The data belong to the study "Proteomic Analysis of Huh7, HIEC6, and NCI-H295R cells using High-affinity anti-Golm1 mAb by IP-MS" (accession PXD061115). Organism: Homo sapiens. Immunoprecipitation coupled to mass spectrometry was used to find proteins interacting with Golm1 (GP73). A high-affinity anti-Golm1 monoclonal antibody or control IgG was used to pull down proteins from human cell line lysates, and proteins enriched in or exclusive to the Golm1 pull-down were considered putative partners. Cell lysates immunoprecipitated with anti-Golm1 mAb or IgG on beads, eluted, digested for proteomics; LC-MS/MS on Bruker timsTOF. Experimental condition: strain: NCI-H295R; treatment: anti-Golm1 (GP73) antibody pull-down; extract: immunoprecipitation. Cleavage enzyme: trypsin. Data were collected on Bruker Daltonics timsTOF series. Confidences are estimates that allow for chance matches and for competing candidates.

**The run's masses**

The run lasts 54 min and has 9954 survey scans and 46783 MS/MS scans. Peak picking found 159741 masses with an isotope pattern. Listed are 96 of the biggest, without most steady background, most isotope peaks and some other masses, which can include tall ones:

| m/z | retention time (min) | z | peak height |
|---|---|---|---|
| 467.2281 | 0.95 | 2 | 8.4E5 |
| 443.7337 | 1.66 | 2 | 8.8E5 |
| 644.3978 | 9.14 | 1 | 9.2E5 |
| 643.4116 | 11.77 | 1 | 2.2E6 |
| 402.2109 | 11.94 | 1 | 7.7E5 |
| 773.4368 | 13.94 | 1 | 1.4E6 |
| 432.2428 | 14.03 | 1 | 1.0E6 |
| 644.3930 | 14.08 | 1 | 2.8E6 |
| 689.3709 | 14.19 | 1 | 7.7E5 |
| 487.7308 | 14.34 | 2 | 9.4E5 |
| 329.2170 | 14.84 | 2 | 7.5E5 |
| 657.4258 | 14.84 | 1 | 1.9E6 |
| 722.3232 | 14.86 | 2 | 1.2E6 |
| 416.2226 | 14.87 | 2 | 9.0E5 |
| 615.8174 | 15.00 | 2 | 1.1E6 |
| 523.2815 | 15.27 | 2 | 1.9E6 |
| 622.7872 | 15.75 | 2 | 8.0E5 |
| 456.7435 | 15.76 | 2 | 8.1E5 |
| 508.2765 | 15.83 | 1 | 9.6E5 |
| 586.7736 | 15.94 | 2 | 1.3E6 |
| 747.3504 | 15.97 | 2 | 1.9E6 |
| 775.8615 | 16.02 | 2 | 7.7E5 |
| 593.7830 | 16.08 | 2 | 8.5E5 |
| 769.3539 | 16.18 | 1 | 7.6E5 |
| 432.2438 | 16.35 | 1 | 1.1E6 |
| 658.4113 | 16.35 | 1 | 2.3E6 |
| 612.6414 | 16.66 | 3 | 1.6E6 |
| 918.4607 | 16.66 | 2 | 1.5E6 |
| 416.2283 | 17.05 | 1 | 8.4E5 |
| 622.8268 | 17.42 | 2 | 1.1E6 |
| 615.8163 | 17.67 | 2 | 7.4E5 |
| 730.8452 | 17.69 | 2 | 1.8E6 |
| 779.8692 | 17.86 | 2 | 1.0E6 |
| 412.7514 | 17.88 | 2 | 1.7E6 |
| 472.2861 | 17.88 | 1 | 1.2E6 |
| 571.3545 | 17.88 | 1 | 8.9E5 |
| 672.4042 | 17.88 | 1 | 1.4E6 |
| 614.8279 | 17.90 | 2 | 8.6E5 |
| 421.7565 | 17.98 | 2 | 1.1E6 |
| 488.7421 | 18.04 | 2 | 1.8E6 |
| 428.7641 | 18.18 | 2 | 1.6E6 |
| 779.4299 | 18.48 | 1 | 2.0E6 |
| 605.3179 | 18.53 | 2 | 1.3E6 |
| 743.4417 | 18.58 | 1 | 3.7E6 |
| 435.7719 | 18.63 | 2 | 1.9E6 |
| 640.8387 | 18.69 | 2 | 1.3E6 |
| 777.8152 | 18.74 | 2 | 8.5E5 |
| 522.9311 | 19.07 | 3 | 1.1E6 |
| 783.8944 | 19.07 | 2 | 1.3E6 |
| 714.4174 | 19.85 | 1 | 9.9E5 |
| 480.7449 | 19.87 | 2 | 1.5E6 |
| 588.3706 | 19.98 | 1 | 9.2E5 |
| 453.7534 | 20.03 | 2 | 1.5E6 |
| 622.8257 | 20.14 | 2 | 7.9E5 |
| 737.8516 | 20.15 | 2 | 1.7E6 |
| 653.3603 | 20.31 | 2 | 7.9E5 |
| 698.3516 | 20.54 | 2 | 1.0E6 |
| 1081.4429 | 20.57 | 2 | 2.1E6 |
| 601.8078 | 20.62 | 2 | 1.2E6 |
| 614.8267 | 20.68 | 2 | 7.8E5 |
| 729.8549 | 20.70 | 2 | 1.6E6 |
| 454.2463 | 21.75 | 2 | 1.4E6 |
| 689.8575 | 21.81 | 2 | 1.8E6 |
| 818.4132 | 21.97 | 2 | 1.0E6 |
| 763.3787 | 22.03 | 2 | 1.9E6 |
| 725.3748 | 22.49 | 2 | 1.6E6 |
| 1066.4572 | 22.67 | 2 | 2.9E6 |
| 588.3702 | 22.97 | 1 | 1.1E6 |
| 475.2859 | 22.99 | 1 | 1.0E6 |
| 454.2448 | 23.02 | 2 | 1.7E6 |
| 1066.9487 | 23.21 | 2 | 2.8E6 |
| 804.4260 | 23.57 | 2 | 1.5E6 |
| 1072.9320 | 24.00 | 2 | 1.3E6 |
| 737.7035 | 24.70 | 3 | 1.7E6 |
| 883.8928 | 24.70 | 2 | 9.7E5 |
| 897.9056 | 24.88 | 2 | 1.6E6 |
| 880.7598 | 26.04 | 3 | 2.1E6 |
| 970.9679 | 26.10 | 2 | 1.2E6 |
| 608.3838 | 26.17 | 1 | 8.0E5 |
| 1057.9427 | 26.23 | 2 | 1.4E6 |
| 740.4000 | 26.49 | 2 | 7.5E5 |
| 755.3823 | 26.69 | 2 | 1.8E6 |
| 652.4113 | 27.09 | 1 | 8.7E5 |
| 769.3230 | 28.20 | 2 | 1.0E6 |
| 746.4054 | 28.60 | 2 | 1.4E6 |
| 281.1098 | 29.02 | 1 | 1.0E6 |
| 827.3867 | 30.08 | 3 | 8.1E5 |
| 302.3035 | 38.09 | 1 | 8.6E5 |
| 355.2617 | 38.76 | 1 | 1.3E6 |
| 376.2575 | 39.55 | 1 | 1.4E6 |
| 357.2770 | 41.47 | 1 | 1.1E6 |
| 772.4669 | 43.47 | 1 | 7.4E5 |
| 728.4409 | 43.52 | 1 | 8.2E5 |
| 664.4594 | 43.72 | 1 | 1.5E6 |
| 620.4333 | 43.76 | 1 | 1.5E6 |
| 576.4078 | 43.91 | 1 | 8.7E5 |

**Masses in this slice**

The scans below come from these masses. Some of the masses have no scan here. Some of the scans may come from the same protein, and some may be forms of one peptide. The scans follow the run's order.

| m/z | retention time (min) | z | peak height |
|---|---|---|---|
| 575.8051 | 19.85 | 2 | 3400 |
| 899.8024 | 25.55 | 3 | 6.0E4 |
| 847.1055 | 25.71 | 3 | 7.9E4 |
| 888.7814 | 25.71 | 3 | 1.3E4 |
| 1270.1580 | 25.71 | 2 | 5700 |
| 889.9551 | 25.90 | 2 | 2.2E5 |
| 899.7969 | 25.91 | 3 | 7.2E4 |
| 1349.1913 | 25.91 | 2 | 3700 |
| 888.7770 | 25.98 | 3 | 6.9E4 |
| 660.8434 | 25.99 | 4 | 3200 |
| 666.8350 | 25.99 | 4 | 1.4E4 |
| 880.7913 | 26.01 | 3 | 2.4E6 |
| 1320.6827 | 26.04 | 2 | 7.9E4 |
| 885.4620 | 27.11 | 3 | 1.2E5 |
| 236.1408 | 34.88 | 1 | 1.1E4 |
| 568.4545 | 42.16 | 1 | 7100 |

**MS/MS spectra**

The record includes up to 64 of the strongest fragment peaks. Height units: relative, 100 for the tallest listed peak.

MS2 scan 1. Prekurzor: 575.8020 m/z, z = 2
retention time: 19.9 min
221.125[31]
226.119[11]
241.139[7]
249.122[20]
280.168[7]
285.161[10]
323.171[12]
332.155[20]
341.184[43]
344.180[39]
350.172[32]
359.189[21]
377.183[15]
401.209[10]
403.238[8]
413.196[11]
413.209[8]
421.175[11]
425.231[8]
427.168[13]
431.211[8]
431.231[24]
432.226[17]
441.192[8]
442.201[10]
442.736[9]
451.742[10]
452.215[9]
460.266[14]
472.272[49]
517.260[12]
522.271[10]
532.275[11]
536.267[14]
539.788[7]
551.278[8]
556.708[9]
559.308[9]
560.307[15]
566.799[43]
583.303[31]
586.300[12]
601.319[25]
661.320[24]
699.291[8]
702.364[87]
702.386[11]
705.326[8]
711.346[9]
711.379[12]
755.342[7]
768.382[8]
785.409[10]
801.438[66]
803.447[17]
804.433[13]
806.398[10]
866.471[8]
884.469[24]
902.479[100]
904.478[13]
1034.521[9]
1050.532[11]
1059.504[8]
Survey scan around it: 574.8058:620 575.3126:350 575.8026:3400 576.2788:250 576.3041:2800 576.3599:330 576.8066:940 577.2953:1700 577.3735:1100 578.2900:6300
Ranking:
* TFTVTEKPEV: 99%
Assigned peaks:
344.180  y3
472.272  y4
601.319  y5
702.364  y6
801.438  y7
902.479  y8
451.742  y8^2+
249.122  b2
350.172  b3
904.478  b8
517.260  b9^2+
583.303  y5-H2O
884.469  y8-H2O
442.736  y8-H2O^2+
332.155  b3-H2O
431.231  b4-H2O
532.275  b5-H2O
661.320  b6-H2O
221.125  a2
566.799  prec-H2O^2+
341.184  internal TEK-H2O
359.189  internal TEK
431.211  internal TVTE

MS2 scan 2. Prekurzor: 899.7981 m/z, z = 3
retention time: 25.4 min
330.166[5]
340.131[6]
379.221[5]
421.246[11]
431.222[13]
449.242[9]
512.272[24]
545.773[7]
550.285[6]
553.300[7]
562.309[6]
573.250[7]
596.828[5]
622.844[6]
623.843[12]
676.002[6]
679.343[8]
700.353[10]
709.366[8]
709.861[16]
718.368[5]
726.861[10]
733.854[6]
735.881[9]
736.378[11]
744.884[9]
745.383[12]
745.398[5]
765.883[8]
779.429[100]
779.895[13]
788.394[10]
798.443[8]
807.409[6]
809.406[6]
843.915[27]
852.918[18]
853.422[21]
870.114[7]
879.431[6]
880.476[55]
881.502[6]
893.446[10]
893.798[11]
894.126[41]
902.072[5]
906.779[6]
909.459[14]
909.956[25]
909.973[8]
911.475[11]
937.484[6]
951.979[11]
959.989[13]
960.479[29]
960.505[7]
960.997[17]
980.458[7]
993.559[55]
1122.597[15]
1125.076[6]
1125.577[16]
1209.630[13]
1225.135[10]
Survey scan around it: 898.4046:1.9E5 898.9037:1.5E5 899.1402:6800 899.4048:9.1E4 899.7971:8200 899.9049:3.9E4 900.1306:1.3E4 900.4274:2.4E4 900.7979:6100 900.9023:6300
Ranking:
* TFTVTEKPE[Carbamidomethyl]VIDASELTPAVTTYK: 35%
* TFTVTE[Carbamidomethyl]KPEVIDASELTPAVTTYK: 20%
* TFTVTEK[Carbamidomethyl]PEVIDASELTPAVTTYK: 10%
* TFTVTEKPEVID[Carbamidomethyl]ASELTPAVTTYK: 5%
Positional isomers that this scan does not fully resolve.
Assigned peaks (best match):
512.272  y4
779.429  y7
880.476  y8
993.559  y9
1122.597  y10
1209.630  y11
1125.076  y20^2+
1225.135  y22^2+
449.242  b4
550.285  b5
807.409  b7
545.773  b9^2+
709.366  b12^2+
744.884  b13^2+
788.394  b14^2+
852.918  b15^2+
909.459  b16^2+
959.989  b17^2+
553.300  y10-NH3^2+
937.484  y17-NH3^2+
431.222  b4-H2O
700.353  b12-H2O^2+
735.881  b13-H2O^2+
736.378  b13-NH3^2+
779.895  b14-NH3^2+
843.915  b15-H2O^2+
421.246  a4
893.798  prec-H2O^3+
894.126  prec-NH3^3+
330.166  internal VTE
745.383  b13^2+ iso1
853.422  b15^2+ iso1
909.956  b16^2+ iso1

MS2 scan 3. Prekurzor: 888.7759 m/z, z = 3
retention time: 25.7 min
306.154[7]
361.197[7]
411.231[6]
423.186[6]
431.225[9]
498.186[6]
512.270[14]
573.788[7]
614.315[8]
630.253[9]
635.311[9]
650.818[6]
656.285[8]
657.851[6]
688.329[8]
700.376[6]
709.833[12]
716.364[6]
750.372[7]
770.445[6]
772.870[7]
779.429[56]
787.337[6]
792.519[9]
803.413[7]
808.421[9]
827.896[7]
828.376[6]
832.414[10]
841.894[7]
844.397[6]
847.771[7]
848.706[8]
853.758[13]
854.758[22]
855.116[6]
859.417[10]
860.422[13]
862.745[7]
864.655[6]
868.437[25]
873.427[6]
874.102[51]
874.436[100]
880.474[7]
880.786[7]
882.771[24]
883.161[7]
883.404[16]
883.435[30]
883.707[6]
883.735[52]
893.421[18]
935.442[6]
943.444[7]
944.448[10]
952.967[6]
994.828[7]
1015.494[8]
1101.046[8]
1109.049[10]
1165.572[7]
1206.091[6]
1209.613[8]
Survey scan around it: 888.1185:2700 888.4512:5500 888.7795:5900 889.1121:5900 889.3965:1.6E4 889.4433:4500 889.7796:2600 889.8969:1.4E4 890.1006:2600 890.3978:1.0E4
Ranking:
* TFTVTEKPEVIDASELTPAVTTYK plus an aluminium ion in place of three protons (+23.958 Da), site not determined: 40%
Assigned peaks:
411.231  y3
512.270  y4
779.429  y7
880.474  y8
573.788  y10^2+
716.364  b13^2+
943.444  b17^2+
431.225  b4-H2O
1015.494  b9-H2O
882.771  prec-H2O^3+

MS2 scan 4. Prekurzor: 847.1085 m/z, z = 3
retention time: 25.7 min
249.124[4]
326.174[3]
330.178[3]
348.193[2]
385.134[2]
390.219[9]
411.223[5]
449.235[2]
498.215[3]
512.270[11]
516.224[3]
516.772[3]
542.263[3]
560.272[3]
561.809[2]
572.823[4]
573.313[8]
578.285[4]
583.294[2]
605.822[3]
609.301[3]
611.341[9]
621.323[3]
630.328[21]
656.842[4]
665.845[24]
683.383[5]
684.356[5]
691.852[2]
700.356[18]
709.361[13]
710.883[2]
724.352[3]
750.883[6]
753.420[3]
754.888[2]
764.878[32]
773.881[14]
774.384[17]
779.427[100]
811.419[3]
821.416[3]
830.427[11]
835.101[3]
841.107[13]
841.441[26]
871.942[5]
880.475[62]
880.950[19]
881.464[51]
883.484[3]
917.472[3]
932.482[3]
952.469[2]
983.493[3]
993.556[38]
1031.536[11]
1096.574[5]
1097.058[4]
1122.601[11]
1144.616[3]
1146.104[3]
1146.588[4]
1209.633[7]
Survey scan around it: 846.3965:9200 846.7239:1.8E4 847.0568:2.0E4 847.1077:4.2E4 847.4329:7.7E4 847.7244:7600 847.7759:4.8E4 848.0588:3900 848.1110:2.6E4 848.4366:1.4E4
Ranking:
* FTVTEKPEVIDASELTPAVTTYK: 99%
Assigned peaks:
411.223  y3
512.270  y4
611.341  y5
779.427  y7
390.219  y7^2+
880.475  y8
993.556  y9
1122.601  y10
561.809  y10^2+
1209.633  y11
754.888  y14^2+
917.472  y17^2+
1096.574  y20^2+
1146.104  y21^2+
249.124  b2
348.193  b3
449.235  b4
578.285  b5
932.482  b8
1031.536  b9
1144.616  b10
572.823  b10^2+
630.328  b11^2+
665.845  b12^2+
709.361  b13^2+
773.881  b14^2+
830.427  b15^2+
880.950  b16^2+
330.178  b3-H2O
560.272  b5-H2O
621.323  b11-H2O^2+
656.842  b12-H2O^2+
700.356  b13-H2O^2+
764.878  b14-H2O^2+
821.416  b15-H2O^2+
871.942  b16-H2O^2+
841.107  prec-H2O^3+
841.441  prec-NH3^3+
774.384  b14^2+ iso1

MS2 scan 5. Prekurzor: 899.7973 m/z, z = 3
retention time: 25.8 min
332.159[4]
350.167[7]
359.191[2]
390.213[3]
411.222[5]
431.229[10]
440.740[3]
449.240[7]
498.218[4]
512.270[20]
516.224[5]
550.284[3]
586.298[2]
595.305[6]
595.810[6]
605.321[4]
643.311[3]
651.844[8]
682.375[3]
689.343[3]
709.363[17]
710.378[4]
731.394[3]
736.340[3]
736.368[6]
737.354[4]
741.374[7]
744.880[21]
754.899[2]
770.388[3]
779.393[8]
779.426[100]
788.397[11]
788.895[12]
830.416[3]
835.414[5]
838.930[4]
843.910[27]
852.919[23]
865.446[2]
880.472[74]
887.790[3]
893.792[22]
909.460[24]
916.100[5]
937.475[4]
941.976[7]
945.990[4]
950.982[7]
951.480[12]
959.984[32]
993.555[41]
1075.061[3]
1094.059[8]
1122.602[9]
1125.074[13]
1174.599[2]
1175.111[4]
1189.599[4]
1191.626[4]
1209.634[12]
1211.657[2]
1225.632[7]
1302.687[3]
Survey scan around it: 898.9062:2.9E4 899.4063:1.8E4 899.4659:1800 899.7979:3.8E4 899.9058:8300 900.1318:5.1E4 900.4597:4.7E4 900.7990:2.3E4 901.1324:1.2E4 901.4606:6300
Ranking:
* TFTVTEKPE[Carbamidomethyl]VIDASELTPAVTTYK: 35%
* TFTVTE[Carbamidomethyl]KPEVIDASELTPAVTTYK: 30%
Positional isomers that this scan does not fully resolve.
Assigned peaks (best match):
411.222  y3
512.270  y4
682.375  y6
779.426  y7
390.213  y7^2+
880.472  y8
440.740  y8^2+
993.555  y9
1122.602  y10
1209.634  y11
605.321  y11^2+
754.899  y14^2+
945.990  y17^2+
1125.074  y20^2+
1174.599  y21^2+
350.167  b3
449.240  b4
550.284  b5
1189.599  b10
595.305  b10^2+
1302.687  b11
651.844  b11^2+
709.363  b12^2+
744.880  b13^2+
788.397  b14^2+
852.919  b15^2+
909.460  b16^2+
959.984  b17^2+
1191.626  y11-H2O
689.343  y13-H2O^2+
937.475  y17-NH3^2+
332.159  b3-H2O
431.229  b4-H2O
586.298  b10-H2O^2+
736.368  b13-NH3^2+
779.393  b14-H2O^2+
843.910  b15-H2O^2+
950.982  b17-H2O^2+
951.480  b17-NH3^2+
893.792  prec-H2O^3+
359.191  internal TEK
595.810  b10^2+ iso1
788.895  b14^2+ iso1

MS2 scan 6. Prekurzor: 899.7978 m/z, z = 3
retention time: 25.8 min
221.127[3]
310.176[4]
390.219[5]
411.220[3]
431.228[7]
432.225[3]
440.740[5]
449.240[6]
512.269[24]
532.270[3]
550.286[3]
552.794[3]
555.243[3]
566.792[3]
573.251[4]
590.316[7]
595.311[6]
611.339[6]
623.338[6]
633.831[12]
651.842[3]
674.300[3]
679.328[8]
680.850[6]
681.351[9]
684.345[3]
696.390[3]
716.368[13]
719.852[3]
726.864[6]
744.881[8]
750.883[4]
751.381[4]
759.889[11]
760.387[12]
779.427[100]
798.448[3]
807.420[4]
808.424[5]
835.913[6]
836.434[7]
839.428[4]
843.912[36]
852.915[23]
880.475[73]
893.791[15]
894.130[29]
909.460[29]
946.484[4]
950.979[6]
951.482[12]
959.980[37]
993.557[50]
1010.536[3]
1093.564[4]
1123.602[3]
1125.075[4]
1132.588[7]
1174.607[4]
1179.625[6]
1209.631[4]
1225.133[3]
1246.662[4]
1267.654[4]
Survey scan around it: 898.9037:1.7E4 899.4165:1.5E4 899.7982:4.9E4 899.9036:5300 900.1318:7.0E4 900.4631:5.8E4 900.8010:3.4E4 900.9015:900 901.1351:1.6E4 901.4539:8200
Relative to scan 4, the neutral mass is about 158.07 Da heavier. The peaks in common include scan 4's y3, y4, y5, y7, y7^2+, y8 and y9. Moved by the same mass, divided by the ion's charge: scan 4's b14^2+ to 852.915 (b15^2+ here), b15^2+ to 909.460 (b16^2+ here), b16^2+ to 959.980 (b17^2+ here), y21^2+ to 1225.133 (y22^2+ here).
Ranking:
* TFTVTEKPEVIDASE[Carbamidomethyl]LTPAVTTYK: 90%
Assigned peaks:
310.176  y2
411.220  y3
512.269  y4
611.339  y5
779.427  y7
390.219  y7^2+
880.475  y8
440.740  y8^2+
993.557  y9
1179.625  y10
590.316  y10^2+
633.831  y11^2+
726.864  y13^2+
1125.075  y20^2+
1174.607  y21^2+
1225.133  y22^2+
449.240  b4
550.286  b5
679.328  b6
807.420  b7
1132.588  b10
566.792  b10^2+
623.338  b11^2+
680.850  b12^2+
716.368  b13^2+
759.889  b14^2+
852.915  b15^2+
909.460  b16^2+
959.980  b17^2+
1093.564  b20^2+
432.225  y8-NH3^2+
431.228  b4-H2O
532.270  b5-H2O
750.883  b14-H2O^2+
751.381  b14-NH3^2+
843.912  b15-H2O^2+
950.979  b17-H2O^2+
951.482  b17-NH3^2+
221.127  a2
893.791  prec-H2O^3+
894.130  prec-NH3^3+
681.351  b12^2+ iso1
760.387  b14^2+ iso1

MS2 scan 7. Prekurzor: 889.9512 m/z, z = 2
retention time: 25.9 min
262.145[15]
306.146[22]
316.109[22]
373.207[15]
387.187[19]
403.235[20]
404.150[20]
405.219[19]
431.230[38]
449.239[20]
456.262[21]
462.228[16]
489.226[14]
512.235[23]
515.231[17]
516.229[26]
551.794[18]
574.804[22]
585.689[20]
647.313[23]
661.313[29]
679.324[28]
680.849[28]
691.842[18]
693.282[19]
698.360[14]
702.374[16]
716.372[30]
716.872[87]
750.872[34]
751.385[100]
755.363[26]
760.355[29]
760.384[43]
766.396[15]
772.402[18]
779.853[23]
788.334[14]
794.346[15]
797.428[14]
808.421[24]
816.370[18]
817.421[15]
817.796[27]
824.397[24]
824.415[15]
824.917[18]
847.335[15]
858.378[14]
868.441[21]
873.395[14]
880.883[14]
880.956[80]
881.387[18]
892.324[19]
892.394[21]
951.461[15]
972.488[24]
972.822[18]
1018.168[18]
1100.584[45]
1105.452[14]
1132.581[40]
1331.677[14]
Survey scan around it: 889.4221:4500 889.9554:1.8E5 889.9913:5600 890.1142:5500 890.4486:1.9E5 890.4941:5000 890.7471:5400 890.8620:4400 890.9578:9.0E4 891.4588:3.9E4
Relative to scan 6, the neutral mass is about 918.48 Da lighter. The two peak together, so the shorter may have broken off the longer in the ion source. Shared peaks include scan 6's b4, b6, b10, b12^2+ and b13^2+.
Ranking:
* TFTVTEKPEVIDASEL: 75%
Assigned peaks:
647.313  y6
972.488  y9
1100.584  y10
449.239  b4
679.324  b6
1132.581  b10
680.849  b12^2+
716.372  b13^2+
824.415  b15^2+
516.229  y5-H2O
431.230  b4-H2O
661.313  b6-H2O
750.872  b14-H2O^2+
751.385  b14-NH3^2+
880.956  prec-H2O^2+
387.187  internal IDAS
824.917  b15^2+ iso1

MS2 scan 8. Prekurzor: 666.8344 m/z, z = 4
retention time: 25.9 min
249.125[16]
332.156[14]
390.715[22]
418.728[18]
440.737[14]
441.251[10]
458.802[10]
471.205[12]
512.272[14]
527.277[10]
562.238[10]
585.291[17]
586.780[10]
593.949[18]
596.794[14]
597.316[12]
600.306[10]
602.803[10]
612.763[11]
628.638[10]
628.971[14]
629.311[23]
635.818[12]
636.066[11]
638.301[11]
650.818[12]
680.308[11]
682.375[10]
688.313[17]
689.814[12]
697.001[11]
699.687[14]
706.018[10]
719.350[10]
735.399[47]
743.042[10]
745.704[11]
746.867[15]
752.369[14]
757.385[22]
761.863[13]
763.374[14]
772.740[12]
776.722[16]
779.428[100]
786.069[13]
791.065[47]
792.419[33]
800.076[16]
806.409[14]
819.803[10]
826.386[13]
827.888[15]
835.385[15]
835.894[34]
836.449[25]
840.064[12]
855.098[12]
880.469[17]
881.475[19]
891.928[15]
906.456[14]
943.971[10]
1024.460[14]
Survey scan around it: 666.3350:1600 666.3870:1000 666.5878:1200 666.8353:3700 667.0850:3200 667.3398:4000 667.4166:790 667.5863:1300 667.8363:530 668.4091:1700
Ranking:
* TFTVTEKPEVIDASELTPAVTTYK and an aluminium ion in place of three protons (+23.958 Da), position not fixed by the fragments: 40%
Assigned peaks:
512.272  y4
682.375  y6
779.428  y7
880.469  y8
440.737  y8^2+
855.098  y23^3+
249.125  b2
332.156  b3-H2O
719.350  b13-H2O^2+
827.888  b15-NH3^2+

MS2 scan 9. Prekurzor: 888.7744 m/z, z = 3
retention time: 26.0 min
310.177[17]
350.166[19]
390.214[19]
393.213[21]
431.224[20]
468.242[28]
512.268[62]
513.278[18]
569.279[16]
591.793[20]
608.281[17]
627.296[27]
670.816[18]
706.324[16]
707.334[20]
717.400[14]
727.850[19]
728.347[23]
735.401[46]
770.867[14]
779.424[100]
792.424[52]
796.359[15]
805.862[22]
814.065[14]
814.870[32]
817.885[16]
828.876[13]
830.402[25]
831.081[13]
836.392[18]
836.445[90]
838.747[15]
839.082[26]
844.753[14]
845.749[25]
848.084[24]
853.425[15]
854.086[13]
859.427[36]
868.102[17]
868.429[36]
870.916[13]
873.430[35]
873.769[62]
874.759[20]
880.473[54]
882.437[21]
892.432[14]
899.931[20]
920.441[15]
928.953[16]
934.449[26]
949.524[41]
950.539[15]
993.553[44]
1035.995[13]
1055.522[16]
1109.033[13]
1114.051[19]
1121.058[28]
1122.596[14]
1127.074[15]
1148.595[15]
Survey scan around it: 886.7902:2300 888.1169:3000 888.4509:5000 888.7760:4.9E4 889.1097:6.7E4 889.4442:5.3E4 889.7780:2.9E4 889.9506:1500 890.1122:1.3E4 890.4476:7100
Ranking:
* TFTVTEKPEVIDASELTPAVTTYK + an aluminium ion in place of three protons (+23.958 Da) (site open): 40%
Assigned peaks:
310.177  y2
512.268  y4
779.424  y7
390.214  y7^2+
880.473  y8
993.553  y9
1122.596  y10
350.166  b3
728.347  b13^2+
836.392  b15^2+
393.213  y3-H2O
920.441  y17-H2O^2+
431.224  b4-H2O
934.449  b17-H2O^2+

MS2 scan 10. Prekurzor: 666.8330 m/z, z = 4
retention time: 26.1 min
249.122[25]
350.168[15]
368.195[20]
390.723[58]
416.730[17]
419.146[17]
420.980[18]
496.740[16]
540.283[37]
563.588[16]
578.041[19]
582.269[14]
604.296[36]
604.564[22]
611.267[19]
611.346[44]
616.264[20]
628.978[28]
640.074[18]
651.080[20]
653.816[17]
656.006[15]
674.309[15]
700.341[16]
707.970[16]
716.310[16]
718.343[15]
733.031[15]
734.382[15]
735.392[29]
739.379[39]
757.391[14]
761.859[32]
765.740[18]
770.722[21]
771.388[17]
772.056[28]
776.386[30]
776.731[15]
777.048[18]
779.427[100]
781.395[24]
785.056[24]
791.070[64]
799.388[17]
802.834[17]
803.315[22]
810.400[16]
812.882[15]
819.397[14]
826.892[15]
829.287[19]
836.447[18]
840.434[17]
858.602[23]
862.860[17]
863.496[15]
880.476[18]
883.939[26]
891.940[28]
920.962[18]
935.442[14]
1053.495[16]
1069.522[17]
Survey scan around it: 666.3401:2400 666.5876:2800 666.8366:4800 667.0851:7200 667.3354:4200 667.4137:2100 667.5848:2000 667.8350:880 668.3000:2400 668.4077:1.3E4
Ranking:
* TFTVTEKPEVIDASELTPAVTTYK with an aluminium ion in place of three protons (+23.958 Da) (unlocalised): 40%
Assigned peaks:
611.346  y5
779.427  y7
880.476  y8
739.379  y20^3+
249.122  b2
350.168  b3
883.939  b16-H2O^2+

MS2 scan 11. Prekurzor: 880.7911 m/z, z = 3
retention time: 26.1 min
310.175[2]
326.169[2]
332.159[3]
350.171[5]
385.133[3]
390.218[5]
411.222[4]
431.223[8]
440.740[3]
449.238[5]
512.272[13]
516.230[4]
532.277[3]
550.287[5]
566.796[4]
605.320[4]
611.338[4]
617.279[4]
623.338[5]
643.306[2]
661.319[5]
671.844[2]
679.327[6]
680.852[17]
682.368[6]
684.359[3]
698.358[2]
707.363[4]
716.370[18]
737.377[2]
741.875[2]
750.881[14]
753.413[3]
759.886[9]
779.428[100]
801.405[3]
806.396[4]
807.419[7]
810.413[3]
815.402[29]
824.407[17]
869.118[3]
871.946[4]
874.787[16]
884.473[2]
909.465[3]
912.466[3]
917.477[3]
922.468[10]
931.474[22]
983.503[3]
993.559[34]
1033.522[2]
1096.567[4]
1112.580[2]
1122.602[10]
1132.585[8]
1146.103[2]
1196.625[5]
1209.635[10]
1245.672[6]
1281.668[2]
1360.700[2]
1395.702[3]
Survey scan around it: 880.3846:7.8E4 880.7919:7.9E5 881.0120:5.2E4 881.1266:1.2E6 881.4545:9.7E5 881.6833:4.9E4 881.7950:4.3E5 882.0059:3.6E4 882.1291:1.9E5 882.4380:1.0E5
Compared with scan 6, the neutral mass is about 57.02 Da lighter. Recurring here: scan 6's y2, y3, y4, y5, y7, y7^2+, y8^2+ and y9. Moved by the same mass, divided by the ion's charge: that scan's b15^2+ to 824.407, b17^2+ to 931.474, y10 to 1122.602, y11^2+ to 605.320, y13^2+ to 698.358.
Ranking:
* TFTVTEKPEVIDASELTPAVTTYK: 99%
Assigned peaks:
310.175  y2
411.222  y3
512.272  y4
611.338  y5
779.428  y7
390.218  y7^2+
440.740  y8^2+
993.559  y9
1122.602  y10
1209.635  y11
605.320  y11^2+
1395.702  y13
698.358  y13^2+
917.477  y17^2+
1096.567  y20^2+
1146.103  y21^2+
1196.625  y22^2+
350.171  b3
449.238  b4
550.287  b5
679.327  b6
807.419  b7
1033.522  b9
1132.585  b10
566.796  b10^2+
1245.672  b11
623.338  b11^2+
1360.700  b12
680.852  b12^2+
716.370  b13^2+
759.886  b14^2+
824.407  b15^2+
931.474  b17^2+
332.159  b3-H2O
532.277  b5-H2O
661.319  b6-H2O
671.844  b12-H2O^2+
707.363  b13-H2O^2+
750.881  b14-H2O^2+
815.402  b15-H2O^2+
871.946  b16-H2O^2+
922.468  b17-H2O^2+
874.787  prec-H2O^3+
326.169  internal PEV

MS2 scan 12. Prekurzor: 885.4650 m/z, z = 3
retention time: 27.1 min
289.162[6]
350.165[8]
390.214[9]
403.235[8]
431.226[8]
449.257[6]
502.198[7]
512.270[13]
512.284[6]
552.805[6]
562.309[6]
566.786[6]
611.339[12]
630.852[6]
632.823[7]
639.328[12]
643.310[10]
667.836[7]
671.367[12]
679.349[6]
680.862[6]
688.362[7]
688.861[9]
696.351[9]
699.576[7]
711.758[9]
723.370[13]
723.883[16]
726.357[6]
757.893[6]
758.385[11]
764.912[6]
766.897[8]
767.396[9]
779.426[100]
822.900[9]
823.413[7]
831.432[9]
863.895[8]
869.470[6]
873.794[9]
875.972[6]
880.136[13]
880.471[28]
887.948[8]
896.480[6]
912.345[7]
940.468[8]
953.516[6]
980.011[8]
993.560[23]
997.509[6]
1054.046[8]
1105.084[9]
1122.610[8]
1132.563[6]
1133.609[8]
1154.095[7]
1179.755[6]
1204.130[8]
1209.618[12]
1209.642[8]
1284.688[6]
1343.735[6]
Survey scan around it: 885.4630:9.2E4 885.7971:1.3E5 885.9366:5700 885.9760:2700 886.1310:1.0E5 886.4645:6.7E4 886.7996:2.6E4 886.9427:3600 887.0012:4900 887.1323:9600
Ranking:
* TFTVTEKPEVID[Methyl]ASELTPAVTTYK: 20%
* TFTVTE[Methyl]KPEVIDASELTPAVTTYK: 10%
* TFTVTEKPE[Methyl]VIDASELTPAVTTYK: 10%
Positional isomers that this scan does not fully resolve.
Assigned peaks (best match):
512.270  y4
611.339  y5
779.426  y7
390.214  y7^2+
880.471  y8
993.560  y9
1122.610  y10
1209.642  y11
875.972  y16^2+
350.165  b3
723.370  b13^2+
766.897  b14^2+
831.432  b15^2+
887.948  b16^2+
552.805  y10-H2O^2+
696.351  y13-H2O^2+
980.011  y18-NH3^2+
431.226  b4-H2O
679.349  b12-NH3^2+
757.893  b14-H2O^2+
758.385  b14-NH3^2+
822.900  b15-NH3^2+
767.396  b14^2+ iso1

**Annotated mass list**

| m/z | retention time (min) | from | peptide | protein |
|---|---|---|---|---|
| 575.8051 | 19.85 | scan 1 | TFTVTEKPEV | spg of Streptococcus sp., a contaminant |
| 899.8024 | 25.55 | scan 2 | TFTVTEKPE[Carbamidomethyl]VIDASELTPAVTTYK (only a guess) | spg of Streptococcus sp., a contaminant, if the peptide is right |
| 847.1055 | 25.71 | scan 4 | FTVTEKPEVIDASELTPAVTTYK | spg of Streptococcus sp., a contaminant |
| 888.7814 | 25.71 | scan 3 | TFTVTEKPEVIDASELTPAVTTYK, carrying an aluminium ion in place of three protons (+23.958 Da) at an undetermined site (only a guess) | spg of Streptococcus sp., a contaminant, if the peptide is right |
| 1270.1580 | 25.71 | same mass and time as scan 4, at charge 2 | FTVTEKPEVIDASELTPAVTTYK | spg of Streptococcus sp., a contaminant |
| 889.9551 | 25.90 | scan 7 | TFTVTEKPEVIDASEL (uncertain) | spg of Streptococcus sp., a contaminant, if the peptide is right |
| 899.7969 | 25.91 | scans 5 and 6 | TFTVTEKPEVIDASE[Carbamidomethyl]LTPAVTTYK | spg of Streptococcus sp., a contaminant |
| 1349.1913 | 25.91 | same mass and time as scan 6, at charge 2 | TFTVTEKPEVIDASE[Carbamidomethyl]LTPAVTTYK | spg of Streptococcus sp., a contaminant |
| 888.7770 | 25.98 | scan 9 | TFTVTEKPEVIDASELTPAVTTYK with an aluminium ion in place of three protons (+23.958 Da) (unlocalised) (only a guess) | spg of Streptococcus sp., a contaminant, if the peptide is right |
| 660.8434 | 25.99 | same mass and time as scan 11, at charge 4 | TFTVTEKPEVIDASELTPAVTTYK | spg of Streptococcus sp., a contaminant |
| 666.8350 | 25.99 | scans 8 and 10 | TFTVTEKPEVIDASELTPAVTTYK, carrying an aluminium ion in place of three protons (+23.958 Da) at an undetermined site (only a guess) | spg of Streptococcus sp., a contaminant, if the peptide is right |
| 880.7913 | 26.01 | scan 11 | TFTVTEKPEVIDASELTPAVTTYK | spg of Streptococcus sp., a contaminant |
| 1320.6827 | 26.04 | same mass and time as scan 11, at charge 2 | TFTVTEKPEVIDASELTPAVTTYK | spg of Streptococcus sp., a contaminant |
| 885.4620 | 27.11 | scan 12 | TFTVTEKPEVID[Methyl]ASELTPAVTTYK (only a guess) | spg of Streptococcus sp., a contaminant, if the peptide is right |
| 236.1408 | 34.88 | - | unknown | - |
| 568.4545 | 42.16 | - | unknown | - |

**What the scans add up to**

- Scans 1, 4, 6 and 11: 3 peptides of Immunoglobulin G-binding protein G (spg, P06654, Streptococcus sp.), a common contaminant. These scans cover residues 277-300 of its 448 residues. Scans 2, 3, 5, 7, 8, 9, 10 and 12 may belong here too.